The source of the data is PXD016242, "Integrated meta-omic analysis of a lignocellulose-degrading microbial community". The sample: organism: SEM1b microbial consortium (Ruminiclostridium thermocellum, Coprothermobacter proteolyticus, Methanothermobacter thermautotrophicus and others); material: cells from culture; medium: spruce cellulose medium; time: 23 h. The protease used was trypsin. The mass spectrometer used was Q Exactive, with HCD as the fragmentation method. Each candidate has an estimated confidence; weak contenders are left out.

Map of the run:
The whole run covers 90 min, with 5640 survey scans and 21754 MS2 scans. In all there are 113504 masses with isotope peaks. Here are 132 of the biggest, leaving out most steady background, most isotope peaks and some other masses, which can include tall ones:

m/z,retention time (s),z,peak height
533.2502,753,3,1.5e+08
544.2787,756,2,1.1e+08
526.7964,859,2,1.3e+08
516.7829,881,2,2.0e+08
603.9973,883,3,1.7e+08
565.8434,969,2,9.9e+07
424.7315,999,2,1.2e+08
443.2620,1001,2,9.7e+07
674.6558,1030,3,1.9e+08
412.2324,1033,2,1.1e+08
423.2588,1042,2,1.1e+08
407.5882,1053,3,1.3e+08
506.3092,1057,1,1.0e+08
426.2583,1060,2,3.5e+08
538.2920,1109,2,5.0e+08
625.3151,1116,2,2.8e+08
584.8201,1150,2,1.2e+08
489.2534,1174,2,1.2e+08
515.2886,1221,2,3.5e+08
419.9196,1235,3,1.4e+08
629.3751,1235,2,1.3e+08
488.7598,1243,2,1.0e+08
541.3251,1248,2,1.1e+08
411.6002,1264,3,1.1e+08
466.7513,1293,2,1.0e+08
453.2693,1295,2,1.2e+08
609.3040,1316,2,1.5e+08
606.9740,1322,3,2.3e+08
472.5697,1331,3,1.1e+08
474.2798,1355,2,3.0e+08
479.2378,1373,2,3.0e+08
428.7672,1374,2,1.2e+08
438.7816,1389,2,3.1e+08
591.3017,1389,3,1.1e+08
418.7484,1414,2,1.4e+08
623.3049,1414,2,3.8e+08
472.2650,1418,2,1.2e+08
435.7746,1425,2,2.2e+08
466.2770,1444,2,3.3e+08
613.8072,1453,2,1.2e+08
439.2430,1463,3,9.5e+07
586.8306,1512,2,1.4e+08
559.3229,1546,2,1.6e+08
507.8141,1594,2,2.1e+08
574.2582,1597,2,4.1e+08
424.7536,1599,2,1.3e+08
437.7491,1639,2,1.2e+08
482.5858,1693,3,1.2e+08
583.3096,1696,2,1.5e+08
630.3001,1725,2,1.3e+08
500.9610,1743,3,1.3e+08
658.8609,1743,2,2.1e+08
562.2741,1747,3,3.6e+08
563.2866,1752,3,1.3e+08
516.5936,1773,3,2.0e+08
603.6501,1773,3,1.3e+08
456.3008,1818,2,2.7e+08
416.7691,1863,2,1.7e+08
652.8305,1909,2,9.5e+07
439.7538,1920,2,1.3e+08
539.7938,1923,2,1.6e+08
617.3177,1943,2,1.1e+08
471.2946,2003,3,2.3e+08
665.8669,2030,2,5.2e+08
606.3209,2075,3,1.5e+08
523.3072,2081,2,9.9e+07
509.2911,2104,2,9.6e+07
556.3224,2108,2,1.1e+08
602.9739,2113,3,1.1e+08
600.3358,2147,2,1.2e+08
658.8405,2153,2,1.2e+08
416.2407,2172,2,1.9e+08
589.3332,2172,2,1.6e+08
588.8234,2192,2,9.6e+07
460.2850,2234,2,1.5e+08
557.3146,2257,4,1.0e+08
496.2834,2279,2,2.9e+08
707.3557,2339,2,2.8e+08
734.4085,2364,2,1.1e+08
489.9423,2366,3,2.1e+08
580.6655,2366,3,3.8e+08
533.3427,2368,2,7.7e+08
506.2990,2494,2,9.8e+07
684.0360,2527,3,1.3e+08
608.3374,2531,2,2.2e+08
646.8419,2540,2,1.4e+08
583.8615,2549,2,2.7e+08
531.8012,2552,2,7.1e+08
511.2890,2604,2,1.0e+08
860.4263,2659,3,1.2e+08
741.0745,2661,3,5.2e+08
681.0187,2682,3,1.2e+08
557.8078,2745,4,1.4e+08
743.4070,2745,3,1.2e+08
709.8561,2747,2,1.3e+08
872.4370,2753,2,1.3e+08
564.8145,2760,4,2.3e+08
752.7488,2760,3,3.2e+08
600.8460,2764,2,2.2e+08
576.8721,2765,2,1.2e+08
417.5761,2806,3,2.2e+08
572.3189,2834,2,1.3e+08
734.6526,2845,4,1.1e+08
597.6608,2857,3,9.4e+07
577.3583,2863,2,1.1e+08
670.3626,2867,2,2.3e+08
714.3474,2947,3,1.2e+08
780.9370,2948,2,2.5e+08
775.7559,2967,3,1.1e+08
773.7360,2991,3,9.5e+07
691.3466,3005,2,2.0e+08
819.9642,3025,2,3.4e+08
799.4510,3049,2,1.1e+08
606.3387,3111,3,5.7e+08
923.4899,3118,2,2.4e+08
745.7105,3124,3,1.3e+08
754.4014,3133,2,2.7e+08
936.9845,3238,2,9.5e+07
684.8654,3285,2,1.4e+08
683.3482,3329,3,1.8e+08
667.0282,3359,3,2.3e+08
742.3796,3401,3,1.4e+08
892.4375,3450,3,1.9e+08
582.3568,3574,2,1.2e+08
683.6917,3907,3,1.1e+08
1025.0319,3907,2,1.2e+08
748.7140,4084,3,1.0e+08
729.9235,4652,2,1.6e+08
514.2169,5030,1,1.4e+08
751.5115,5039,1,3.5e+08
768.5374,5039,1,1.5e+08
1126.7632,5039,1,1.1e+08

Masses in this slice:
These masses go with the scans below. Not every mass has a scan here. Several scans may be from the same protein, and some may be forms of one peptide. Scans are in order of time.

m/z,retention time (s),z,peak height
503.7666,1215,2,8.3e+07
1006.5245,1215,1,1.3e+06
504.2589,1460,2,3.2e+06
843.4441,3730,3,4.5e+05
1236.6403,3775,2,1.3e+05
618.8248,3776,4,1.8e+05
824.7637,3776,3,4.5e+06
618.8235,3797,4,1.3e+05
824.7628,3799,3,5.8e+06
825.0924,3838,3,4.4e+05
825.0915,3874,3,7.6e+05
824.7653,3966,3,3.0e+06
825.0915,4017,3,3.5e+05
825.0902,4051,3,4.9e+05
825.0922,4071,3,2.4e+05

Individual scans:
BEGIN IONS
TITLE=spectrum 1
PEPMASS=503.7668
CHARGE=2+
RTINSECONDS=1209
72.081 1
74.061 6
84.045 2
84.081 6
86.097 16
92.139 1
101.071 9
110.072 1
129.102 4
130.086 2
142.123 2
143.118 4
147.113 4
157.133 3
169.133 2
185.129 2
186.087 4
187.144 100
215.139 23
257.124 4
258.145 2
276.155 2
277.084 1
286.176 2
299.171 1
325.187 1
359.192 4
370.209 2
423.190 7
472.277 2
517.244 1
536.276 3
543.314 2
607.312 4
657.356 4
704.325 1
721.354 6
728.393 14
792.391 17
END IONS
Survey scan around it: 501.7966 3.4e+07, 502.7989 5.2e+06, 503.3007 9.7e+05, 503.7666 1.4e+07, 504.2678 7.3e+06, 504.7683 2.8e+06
Best match: TLANALM[Oxidation]EK
Reliability: very strong
From: Serine hydroxymethyltransferase (glyA, A3DEB1, Acetivibrio thermocellus)
Assigned peaks:
74.061 a1+
84.045 immonium E-H2O
84.081 immonium K-NH3
86.097 immonium L/I
129.102 y1-H2O+
130.086 y1-NH3+
147.113 y1+
157.133 int(LA-CO)
185.129 int(LA)
186.087 int(AN)
187.144 a2+
215.139 b2+
257.124 int(ANA)
258.145 y2-H2O+
276.155 y2+
277.084 int(M[Oxidation]E)
286.176 b3+
299.171 int(LAN)
359.192 y3-CH4SO+
370.209 int(LANA)
423.190 y3+
472.277 y4-CH4SO+
536.276 y4+
543.314 y5-CH4SO+
607.312 y5+
657.356 y6-CH4SO+
704.325 y6-NH3+
721.354 y6+
728.393 y7-CH4SO+
792.391 y7+

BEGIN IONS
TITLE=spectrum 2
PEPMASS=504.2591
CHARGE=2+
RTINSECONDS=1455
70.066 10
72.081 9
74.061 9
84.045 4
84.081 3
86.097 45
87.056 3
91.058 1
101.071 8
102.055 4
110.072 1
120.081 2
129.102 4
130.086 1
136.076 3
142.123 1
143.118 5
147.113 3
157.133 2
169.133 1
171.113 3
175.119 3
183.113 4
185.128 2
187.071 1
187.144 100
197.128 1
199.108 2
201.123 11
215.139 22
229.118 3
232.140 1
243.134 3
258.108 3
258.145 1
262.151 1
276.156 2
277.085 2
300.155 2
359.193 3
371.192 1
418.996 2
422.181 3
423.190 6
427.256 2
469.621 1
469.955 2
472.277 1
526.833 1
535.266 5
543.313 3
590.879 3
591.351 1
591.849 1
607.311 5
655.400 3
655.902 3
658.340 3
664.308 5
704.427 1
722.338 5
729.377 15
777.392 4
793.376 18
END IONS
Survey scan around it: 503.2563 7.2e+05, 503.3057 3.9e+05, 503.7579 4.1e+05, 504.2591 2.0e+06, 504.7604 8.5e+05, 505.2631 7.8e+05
Relative to scan 1, the neutral mass is about 0.98 Da heavier. Recurring here: that scan's b2+, y1+, y2+, y3+ and y5+. Shifted by that mass: that scan's y6+ to 722.338, y7+ to 793.376.
Best match: TLAN[Deamidated]ALM[Oxidation]EK
Reliability: very strong
From: Serine hydroxymethyltransferase (glyA, A3DEB1, Acetivibrio thermocellus)
Assigned peaks:
74.061 a1+
84.045 immonium E-H2O
84.081 immonium K-NH3
86.097 immonium L/I
102.055 immonium E
129.102 y1-H2O+
130.086 y1-NH3+
147.113 y1+
157.133 int(LA-CO)
185.128 int(LA)
187.071 int(AN[Deamidated])
187.144 a2+
197.128 b2-H2O+
215.139 b2+
258.108 int(AN[Deamidated]A)
258.145 y2-H2O+
276.156 y2+
277.085 int(M[Oxidation]E)
300.155 int(LAN[Deamidated])
359.193 y3-CH4SO+
371.192 int(LAN[Deamidated]A)
423.190 y3+
472.277 y4-CH4SO+
543.313 y5-CH4SO+
607.311 y5+
658.340 y6-CH4SO+
722.338 y6+
729.377 y7-CH4SO+
793.376 y7+

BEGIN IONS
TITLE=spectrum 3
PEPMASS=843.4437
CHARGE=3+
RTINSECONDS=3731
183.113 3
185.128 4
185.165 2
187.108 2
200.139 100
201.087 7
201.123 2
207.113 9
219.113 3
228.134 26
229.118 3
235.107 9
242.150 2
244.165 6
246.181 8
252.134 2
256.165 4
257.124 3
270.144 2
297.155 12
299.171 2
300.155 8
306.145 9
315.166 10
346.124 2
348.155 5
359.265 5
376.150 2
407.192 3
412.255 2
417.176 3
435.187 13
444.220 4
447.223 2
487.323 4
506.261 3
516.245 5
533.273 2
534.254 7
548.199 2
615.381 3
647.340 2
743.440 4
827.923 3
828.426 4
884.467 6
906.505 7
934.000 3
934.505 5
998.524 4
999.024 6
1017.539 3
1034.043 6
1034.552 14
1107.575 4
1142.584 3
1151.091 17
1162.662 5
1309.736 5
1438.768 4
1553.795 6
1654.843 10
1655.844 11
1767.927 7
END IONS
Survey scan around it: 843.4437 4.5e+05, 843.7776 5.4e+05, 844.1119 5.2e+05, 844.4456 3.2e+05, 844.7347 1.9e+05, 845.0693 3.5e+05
Best match: [Carbamidomethyl]-AVSFAEVLTDEFKQYQQQIVK
Reliability: weak
From: Serine hydroxymethyltransferase (glyA, A3DEB1, Acetivibrio thermocellus), if the peptide is right
Assigned peaks:
187.108 int(VS)
200.139 a2+
201.087 int(AE)
201.123 int(EV-CO)
207.113 int(SF-CO)
219.113 int(FA)
228.134 b2+
229.118 int(EV)
235.107 int(SF)
242.150 int(QI)
244.165 y4++
246.181 y2+
257.124 int(QQ)
297.155 b3-H2O+
300.155 int(AEV)
306.145 int(SFA)
315.166 b3+
346.124 int(TDE)
348.155 int(FAE)
359.265 y3+
435.187 int(SFAE)
444.220 b4-H2O+
447.223 int(FAEV)
487.323 y4+
533.273 b5+
615.381 y5+
743.440 y6+
827.923 y13++
828.426 y13++ M+1
884.467 y14++
906.505 y7+
934.000 y15++
934.505 y15++ M+1
998.524 y16++
999.024 y16++ M+1
1017.539 y8-NH3+
1034.043 y17++
1107.575 y18++
1142.584 y19-NH3++
1151.091 y19++
1162.662 y9+
1309.736 y10+
1438.768 y11+
1553.795 y12+
1654.843 y13+
1655.844 y13+ M+1
1767.927 y14+

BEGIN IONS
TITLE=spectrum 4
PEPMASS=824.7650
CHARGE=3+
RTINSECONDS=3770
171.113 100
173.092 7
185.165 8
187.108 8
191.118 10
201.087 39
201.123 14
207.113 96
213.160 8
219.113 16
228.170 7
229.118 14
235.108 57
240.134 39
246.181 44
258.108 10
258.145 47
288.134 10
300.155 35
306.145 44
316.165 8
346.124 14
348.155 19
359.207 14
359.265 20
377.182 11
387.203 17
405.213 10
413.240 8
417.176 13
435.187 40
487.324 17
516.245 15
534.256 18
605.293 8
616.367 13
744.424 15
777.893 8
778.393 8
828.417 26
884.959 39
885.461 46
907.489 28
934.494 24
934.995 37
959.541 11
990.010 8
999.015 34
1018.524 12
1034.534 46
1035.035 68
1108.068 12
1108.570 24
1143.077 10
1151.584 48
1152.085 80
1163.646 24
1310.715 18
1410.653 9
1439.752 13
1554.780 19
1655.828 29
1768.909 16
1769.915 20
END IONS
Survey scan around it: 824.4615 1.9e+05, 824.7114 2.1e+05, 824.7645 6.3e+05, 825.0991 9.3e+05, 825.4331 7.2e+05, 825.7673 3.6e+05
Best match: AVSFAEVLTDEFKQYQQ[Deamidated]QIVK
Reliability: strong
From: Serine hydroxymethyltransferase (glyA, A3DEB1, Acetivibrio thermocellus)
Assigned peaks:
171.113 b2+
173.092 int(AE-CO)
185.165 int(VL-CO)
187.108 int(VS)
191.118 int(FA-CO)
201.087 int(AE)
201.123 int(EV-CO)
207.113 int(SF-CO)
213.160 int(VL)
219.113 int(FA)
228.170 y2-H2O+
229.118 int(EV)
235.108 int(SF)
240.134 b3-H2O+
246.181 y2+
258.108 int(QQ[Deamidated])
258.145 b3+
288.134 int(SFA-H2O)
300.155 int(AEV)
306.145 int(SFA)
346.124 int(TDE)
348.155 int(FAE)
359.265 y3+
387.203 b4-H2O+
405.213 b4+
413.240 int(AEVL)
435.187 int(SFAE)
487.324 y4+
605.293 b6+
616.367 y5+
744.424 y6+
777.893 y12++
778.393 y12++ M+1
828.417 y13++
884.959 y14++
885.461 y14++ M+1
907.489 y7+
934.494 y15++
934.995 y15++ M+1
990.010 y16-H2O++
999.015 y16++
1018.524 y8-NH3+
1034.534 y17++
1035.035 y17++ M+1
1108.068 y18++
1108.570 y18++ M+1
1143.077 y19-NH3++
1151.584 y19++
1152.085 y19++ M+1
1163.646 y9+
1310.715 y10+
1439.752 y11+
1554.780 y12+
1655.828 y13+
1768.909 y14+
1769.915 y14+ M+1

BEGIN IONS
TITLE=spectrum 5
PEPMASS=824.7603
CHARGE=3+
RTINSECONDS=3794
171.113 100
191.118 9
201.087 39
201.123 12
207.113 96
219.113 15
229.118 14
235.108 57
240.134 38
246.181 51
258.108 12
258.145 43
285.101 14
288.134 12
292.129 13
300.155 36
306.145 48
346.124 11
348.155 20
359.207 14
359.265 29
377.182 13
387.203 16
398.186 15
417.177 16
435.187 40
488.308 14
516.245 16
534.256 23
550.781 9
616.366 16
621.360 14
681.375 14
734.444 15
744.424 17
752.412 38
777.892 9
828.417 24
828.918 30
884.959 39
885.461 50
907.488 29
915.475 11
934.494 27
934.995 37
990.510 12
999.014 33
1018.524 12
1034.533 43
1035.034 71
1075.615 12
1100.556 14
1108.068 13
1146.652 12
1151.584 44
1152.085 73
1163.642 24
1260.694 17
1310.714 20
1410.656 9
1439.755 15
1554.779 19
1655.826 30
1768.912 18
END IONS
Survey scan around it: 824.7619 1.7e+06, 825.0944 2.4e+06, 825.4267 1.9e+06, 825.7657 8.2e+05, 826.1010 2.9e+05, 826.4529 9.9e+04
The same precursor as scan 4 and at about the same time. A modification may sit on another residue here, which would move the fragments between the two sites. Recurring here: scan 4's y13++, y14+, y14++, y15++, y16++, y17++, y18++ and y19++.
Best match: AVSFAEVLTDEFKQYQQQ[Deamidated]IVK
Reliability: strong
From: Serine hydroxymethyltransferase (glyA, A3DEB1, Acetivibrio thermocellus)
Assigned peaks:
171.113 b2+
191.118 int(FA-CO)
201.087 int(AE)
201.123 int(EV-CO)
207.113 int(SF-CO)
219.113 int(FA)
229.118 int(EV)
235.108 int(SF)
240.134 b3-H2O+
246.181 y2+
258.108 int(QQ[Deamidated])
258.145 b3+
288.134 int(SFA-H2O)
292.129 int(QY)
300.155 int(AEV)
306.145 int(SFA)
346.124 int(TDE)
348.155 int(FAE)
359.265 y3+
387.203 b4-H2O+
435.187 int(SFAE)
488.308 y4+
616.366 y5+
744.424 y6+
777.892 y12++
828.417 y13++
828.918 y13++ M+1
884.959 y14++
885.461 y14++ M+1
907.488 y7+
934.494 y15++
934.995 y15++ M+1
990.510 y16-NH3++
999.014 y16++
1018.524 y8-NH3+
1034.533 y17++
1035.034 y17++ M+1
1108.068 y18++
1151.584 y19++
1152.085 y19++ M+1
1163.642 y9+
1310.714 y10+
1439.755 y11+
1554.779 y12+
1655.826 y13+
1768.912 y14+

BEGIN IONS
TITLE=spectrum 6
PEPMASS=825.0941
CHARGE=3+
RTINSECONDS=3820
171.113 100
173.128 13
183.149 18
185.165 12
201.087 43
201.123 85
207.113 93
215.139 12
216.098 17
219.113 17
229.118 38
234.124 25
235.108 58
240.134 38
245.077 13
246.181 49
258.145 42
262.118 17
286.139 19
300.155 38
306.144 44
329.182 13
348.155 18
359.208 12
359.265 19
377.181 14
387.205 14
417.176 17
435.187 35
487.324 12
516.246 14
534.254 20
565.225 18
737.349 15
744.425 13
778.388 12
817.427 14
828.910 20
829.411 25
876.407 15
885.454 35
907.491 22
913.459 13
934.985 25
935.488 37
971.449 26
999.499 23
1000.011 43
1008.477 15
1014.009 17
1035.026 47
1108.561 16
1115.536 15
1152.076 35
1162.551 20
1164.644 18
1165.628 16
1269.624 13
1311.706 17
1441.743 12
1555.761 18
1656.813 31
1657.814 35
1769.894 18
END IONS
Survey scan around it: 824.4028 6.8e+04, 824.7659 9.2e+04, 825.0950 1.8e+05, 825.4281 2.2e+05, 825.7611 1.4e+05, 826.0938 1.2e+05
Relative to scan 4, this peptide measures about 0.99 Da heavier. Recurring here: scan 4's b2+, b3+, y2+, y3+, y4+, y6+ and y7+. Shifted by that mass, divided by the ion's charge: scan 4's y10+ to 1311.706, y12+ to 1555.761, y12++ to 778.388, y13+ to 1656.813, y13++ to 828.910.
Best match: AVSFAEVLTDEFKQ[Deamidated]YQQ[Deamidated]QIVK
Reliability: weak
Runners-up: AVSFAEVLTDEFKQ[Deamidated]YQ[Deamidated]QQIVK - weak
From: Serine hydroxymethyltransferase (glyA, A3DEB1, Acetivibrio thermocellus)
Assigned peaks under the best match:
171.113 b2+
240.134 b3-H2O+
246.181 y2+
258.145 b3+
300.155 int(AEV)
306.144 int(SFA)
348.155 int(FAE)
359.265 y3+
387.205 b4-H2O+
435.187 int(SFAE)
487.324 y4+
534.254 int(EFKQ[Deamidated])
744.425 y6+
778.388 y12++
828.910 y13++
829.411 y13++ M+1
885.454 y14++
907.491 y7+
934.985 y15++
935.488 y15++ M+1
999.499 y16++
1035.026 y17++
1108.561 y18++
1152.076 y19++
1311.706 y10+
1555.761 y12+
1656.813 y13+
1657.814 y13+ M+1
1769.894 y14+

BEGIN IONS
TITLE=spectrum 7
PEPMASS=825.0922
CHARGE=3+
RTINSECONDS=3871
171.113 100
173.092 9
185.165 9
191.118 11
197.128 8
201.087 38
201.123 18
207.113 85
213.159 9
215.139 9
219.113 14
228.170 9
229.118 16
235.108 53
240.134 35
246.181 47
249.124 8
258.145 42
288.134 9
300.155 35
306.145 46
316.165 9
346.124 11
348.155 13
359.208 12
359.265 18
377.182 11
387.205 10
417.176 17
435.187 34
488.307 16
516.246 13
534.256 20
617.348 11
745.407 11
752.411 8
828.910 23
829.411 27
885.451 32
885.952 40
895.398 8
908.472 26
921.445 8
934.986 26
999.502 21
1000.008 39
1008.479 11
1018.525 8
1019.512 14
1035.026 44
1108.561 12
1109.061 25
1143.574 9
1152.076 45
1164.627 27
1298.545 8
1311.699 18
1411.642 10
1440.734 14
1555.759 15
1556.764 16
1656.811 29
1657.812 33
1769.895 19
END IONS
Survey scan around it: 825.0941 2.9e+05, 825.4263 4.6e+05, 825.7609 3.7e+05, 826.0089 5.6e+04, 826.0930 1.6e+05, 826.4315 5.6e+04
Compared with scan 4, this peptide measures about 0.98 Da heavier. The peaks in common include scan 4's b2+, b3+, y2+ and y3+. Shifted by that mass: that scan's y4+ to 488.307, y5+ to 617.348, y6+ to 745.407, y7+ to 908.472, y9+ to 1164.627.
Best match: AVSFAEVLTDEFKQYQQ[Deamidated]Q[Deamidated]IVK
Reliability: strong
Runners-up: AVSFAEVLTDEFKQYQ[Deamidated]QQ[Deamidated]IVK - very weak
From: Serine hydroxymethyltransferase (glyA, A3DEB1, Acetivibrio thermocellus)
Assigned peaks under the best match:
171.113 b2+
173.092 int(AE-CO)
185.165 int(VL-CO)
191.118 int(FA-CO)
197.128 int(LT-H2O)
201.087 int(AE)
201.123 int(EV-CO)
207.113 int(SF-CO)
213.159 int(VL)
215.139 int(LT)
219.113 int(FA)
228.170 y2-H2O+
229.118 int(EV)
235.108 int(SF)
240.134 b3-H2O+
246.181 y2+
258.145 b3+
288.134 int(SFA-H2O)
300.155 int(AEV)
306.145 int(SFA)
346.124 int(TDE)
348.155 int(FAE)
359.265 y3+
387.205 b4-H2O+
435.187 int(SFAE)
488.307 y4+
617.348 y5+
745.407 y6+
828.910 y13++
829.411 y13++ M+1
885.451 y14++
885.952 y14++ M+1
908.472 y7+
934.986 y15++
999.502 y16++
1000.008 y16++ M+1
1019.512 y8-NH3+
1035.026 y17++
1108.561 y18++
1109.061 y18++ M+1
1152.076 y19++
1164.627 y9+
1311.699 y10+
1440.734 y11+
1555.759 y12+
1556.764 y12+ M+1
1656.811 y13+
1657.812 y13+ M+1
1769.895 y14+

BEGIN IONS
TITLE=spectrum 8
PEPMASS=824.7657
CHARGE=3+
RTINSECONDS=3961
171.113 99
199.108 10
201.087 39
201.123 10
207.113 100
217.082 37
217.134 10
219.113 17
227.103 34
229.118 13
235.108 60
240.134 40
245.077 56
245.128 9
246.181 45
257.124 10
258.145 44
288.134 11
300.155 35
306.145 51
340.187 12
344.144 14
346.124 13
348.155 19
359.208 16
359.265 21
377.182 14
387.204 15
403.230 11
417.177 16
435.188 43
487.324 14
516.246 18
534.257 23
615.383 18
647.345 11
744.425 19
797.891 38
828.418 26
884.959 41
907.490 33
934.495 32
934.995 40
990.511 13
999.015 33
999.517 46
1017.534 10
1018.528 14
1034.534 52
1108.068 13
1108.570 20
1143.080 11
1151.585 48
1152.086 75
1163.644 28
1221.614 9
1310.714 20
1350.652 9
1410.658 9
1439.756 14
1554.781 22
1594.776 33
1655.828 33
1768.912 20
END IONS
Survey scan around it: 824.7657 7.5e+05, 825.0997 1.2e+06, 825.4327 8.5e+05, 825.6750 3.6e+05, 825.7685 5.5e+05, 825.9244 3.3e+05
The same precursor as scan 4, but 3 min later. A modification may sit on another residue here, which would move the fragments between the two sites. The peaks in common include scan 4's y13++, y14+, y14++, y15++, y16++, y17++, y18++ and y19++.
Best match: AVSFAEVLTDEFKQYQ[Deamidated]QQIVK
Reliability: strong
From: Serine hydroxymethyltransferase (glyA, A3DEB1, Acetivibrio thermocellus)
Assigned peaks:
171.113 b2+
201.087 int(AE)
201.123 int(EV-CO)
207.113 int(SF-CO)
217.082 int(TD)
219.113 int(FA)
229.118 int(EV)
235.108 int(SF)
240.134 b3-H2O+
245.077 int(DE)
246.181 y2+
257.124 int(QQ)
258.145 b3+
288.134 int(SFA-H2O)
300.155 int(AEV)
306.145 int(SFA)
346.124 int(TDE)
348.155 int(FAE)
359.265 y3+
387.204 b4-H2O+
435.188 int(SFAE)
487.324 y4+
615.383 y5+
647.345 y10-NH3++
744.425 y6+
828.418 y13++
884.959 y14++
907.490 y7+
934.495 y15++
934.995 y15++ M+1
990.511 y16-NH3++
999.015 y16++
999.517 y16++ M+1
1018.528 y8-NH3+
1034.534 y17++
1108.068 y18++
1108.570 y18++ M+1
1143.080 y19-NH3++
1151.585 y19++
1152.086 y19++ M+1
1163.644 y9+
1310.714 y10+
1439.756 y11+
1554.781 y12+
1655.828 y13+
1768.912 y14+

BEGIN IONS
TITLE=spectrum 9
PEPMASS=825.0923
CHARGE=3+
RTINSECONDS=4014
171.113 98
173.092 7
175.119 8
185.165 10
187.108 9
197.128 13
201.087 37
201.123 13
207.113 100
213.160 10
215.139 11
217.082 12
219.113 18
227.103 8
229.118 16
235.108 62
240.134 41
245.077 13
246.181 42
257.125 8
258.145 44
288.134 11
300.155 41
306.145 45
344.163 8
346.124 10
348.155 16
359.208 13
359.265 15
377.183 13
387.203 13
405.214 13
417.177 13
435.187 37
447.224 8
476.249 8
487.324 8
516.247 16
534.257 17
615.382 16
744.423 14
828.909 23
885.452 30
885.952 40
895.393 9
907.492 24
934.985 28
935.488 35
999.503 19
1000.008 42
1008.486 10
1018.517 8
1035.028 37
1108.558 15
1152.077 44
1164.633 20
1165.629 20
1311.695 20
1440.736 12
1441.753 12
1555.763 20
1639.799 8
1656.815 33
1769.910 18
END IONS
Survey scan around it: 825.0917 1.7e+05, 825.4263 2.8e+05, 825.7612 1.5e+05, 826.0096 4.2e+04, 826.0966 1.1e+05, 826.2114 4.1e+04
The same precursor as scan 7, but 2 min later. A modification may sit on another residue here, which would move the fragments between the two sites. The peaks in common include scan 7's y13++, y14+, y14++, y15++, y16++, y17++, y18++ and y19++.
Best match: AVSFAEVLTDEFKQ[Deamidated]YQ[Deamidated]QQIVK
Reliability: strong
From: Serine hydroxymethyltransferase (glyA, A3DEB1, Acetivibrio thermocellus)
Assigned peaks:
171.113 b2+
173.092 int(AE-CO)
185.165 int(VL-CO)
187.108 int(VS)
197.128 int(LT-H2O)
201.087 int(AE)
201.123 int(EV-CO)
207.113 int(SF-CO)
213.160 int(VL)
215.139 int(LT)
217.082 int(TD)
219.113 int(FA)
229.118 int(EV)
235.108 int(SF)
240.134 b3-H2O+
245.077 int(DE)
246.181 y2+
257.125 int(QQ)
258.145 b3+
288.134 int(SFA-H2O)
300.155 int(AEV)
306.145 int(SFA)
346.124 int(TDE)
348.155 int(FAE)
359.265 y3+
387.203 b4-H2O+
405.214 b4+
435.187 int(SFAE)
447.224 int(FAEV)
476.249 b5+
487.324 y4+
534.257 int(EFKQ[Deamidated])
615.382 y5+
744.423 y6+
828.909 y13++
885.452 y14++
885.952 y14++ M+1
907.492 y7+
934.985 y15++
935.488 y15++ M+1
999.503 y16++
1000.008 y16++ M+1
1035.028 y17++
1108.558 y18++
1152.077 y19++
1164.633 y9+
1165.629 y9+ M+1
1311.695 y10+
1440.736 y11+
1555.763 y12+
1639.799 y13-NH3+
1656.815 y13+
1769.910 y14+

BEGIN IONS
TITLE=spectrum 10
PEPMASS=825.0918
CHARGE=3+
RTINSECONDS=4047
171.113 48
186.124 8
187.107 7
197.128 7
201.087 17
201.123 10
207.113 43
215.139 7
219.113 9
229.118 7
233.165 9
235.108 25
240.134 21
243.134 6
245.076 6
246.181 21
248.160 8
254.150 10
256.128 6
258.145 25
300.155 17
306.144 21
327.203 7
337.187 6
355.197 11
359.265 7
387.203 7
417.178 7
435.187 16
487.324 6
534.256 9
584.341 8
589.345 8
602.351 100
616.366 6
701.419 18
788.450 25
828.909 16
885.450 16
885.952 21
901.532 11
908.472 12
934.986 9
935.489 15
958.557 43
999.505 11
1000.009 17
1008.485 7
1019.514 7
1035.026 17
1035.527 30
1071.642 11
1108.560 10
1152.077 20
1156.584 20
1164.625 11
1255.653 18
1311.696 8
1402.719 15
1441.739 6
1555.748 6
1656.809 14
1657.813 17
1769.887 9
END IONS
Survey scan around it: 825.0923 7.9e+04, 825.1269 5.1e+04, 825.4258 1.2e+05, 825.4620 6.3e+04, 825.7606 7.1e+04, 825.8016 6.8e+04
The same precursor as scan 7, but 3 min later. A modification may sit on another residue here, which would move the fragments between the two sites. Shared peaks include that scan's y13++, y14+, y14++, y15++, y16++, y17++, y18++ and y19++.
Best match: AVSFAEVLTDEFKQYQ[Deamidated]Q[Deamidated]QIVK
Reliability: strong
From: Serine hydroxymethyltransferase (glyA, A3DEB1, Acetivibrio thermocellus)
Assigned peaks:
171.113 b2+
240.134 b3-H2O+
246.181 y2+
258.145 b3+
300.155 int(AEV)
306.144 int(SFA)
359.265 y3+
387.203 b4-H2O+
435.187 int(SFAE)
487.324 y4+
616.366 y5+
828.909 y13++
885.450 y14++
885.952 y14++ M+1
908.472 y7+
934.986 y15++
935.489 y15++ M+1
999.505 y16++
1000.009 y16++ M+1
1035.026 y17++
1035.527 y17++ M+1
1108.560 y18++
1152.077 y19++
1164.625 y9+
1311.696 y10+
1656.809 y13+
1657.813 y13+ M+1
1769.887 y14+

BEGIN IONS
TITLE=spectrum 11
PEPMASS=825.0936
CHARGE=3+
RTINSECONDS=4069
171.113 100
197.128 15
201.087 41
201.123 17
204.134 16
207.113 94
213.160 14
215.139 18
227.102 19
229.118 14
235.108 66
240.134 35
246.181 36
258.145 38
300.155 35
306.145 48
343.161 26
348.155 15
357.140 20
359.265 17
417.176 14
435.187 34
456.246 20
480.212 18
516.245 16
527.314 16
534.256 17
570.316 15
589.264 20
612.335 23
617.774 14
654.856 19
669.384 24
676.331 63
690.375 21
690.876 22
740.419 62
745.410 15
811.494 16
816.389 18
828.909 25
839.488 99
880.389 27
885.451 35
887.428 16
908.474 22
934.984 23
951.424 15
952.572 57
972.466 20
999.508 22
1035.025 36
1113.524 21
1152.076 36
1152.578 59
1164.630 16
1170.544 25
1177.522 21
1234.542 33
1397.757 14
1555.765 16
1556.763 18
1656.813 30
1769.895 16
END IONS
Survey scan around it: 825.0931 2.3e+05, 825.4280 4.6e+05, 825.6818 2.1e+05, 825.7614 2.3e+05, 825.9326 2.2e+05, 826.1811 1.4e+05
Best match: AVSFAEVLTDEFKQYQ[Deamidated]QQ[Deamidated]IVK
Reliability: very weak
Runners-up: AVSFAEVLTDEFKQYQQ[Deamidated]Q[Deamidated]IVK - very weak; AVSFAEVLTDEFKQYQ[Deamidated]Q[Deamidated]QIVK - very weak
From: Serine hydroxymethyltransferase (glyA, A3DEB1, Acetivibrio thermocellus)
Assigned peaks under the best match:
171.113 b2+
240.134 b3-H2O+
246.181 y2+
258.145 b3+
300.155 int(AEV)
306.145 int(SFA)
348.155 int(FAE)
359.265 y3+
435.187 int(SFAE)
745.410 y6+
828.909 y13++
885.451 y14++
908.474 y7+
934.984 y15++
999.508 y16++
1035.025 y17++
1152.076 y19++
1152.578 y19++ M+1
1164.630 y9+
1555.765 y12+
1556.763 y12+ M+1
1656.813 y13+
1769.895 y14+

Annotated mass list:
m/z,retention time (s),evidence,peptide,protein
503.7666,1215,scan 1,TLANALM[Oxidation]EK,glyA
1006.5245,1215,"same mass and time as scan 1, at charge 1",TLANALM[Oxidation]EK,glyA
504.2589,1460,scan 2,TLAN[Deamidated]ALM[Oxidation]EK,glyA
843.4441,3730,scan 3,[Carbamidomethyl]-AVSFAEVLTDEFKQYQQQIVK (uncertain),"glyA, if the peptide is right"
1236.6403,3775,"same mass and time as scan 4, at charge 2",AVSFAEVLTDEFKQYQQ[Deamidated]QIVK,glyA
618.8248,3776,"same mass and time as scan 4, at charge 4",AVSFAEVLTDEFKQYQQ[Deamidated]QIVK,glyA
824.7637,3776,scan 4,AVSFAEVLTDEFKQYQQ[Deamidated]QIVK,glyA
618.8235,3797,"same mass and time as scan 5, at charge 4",AVSFAEVLTDEFKQYQQQ[Deamidated]IVK,glyA
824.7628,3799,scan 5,AVSFAEVLTDEFKQYQQQ[Deamidated]IVK,glyA
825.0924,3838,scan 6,AVSFAEVLTDEFKQ[Deamidated]YQQ[Deamidated]QIVK (site uncertain),glyA
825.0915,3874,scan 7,AVSFAEVLTDEFKQYQQ[Deamidated]Q[Deamidated]IVK (site uncertain),glyA
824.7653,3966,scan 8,AVSFAEVLTDEFKQYQ[Deamidated]QQIVK,glyA
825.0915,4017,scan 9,AVSFAEVLTDEFKQ[Deamidated]YQ[Deamidated]QQIVK,glyA
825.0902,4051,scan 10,AVSFAEVLTDEFKQYQ[Deamidated]Q[Deamidated]QIVK,glyA
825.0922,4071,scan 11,AVSFAEVLTDEFKQYQ[Deamidated]QQ[Deamidated]IVK (site uncertain),glyA

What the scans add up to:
- Scans 1, 2, 4, 5, 6, 7, 8, 9, 10 and 11: 2 peptides of Serine hydroxymethyltransferase (glyA, A3DEB1, Acetivibrio thermocellus). These scans cover residues 270-290 and 294-302 of its 412 residues. Scan 3 may belong here too.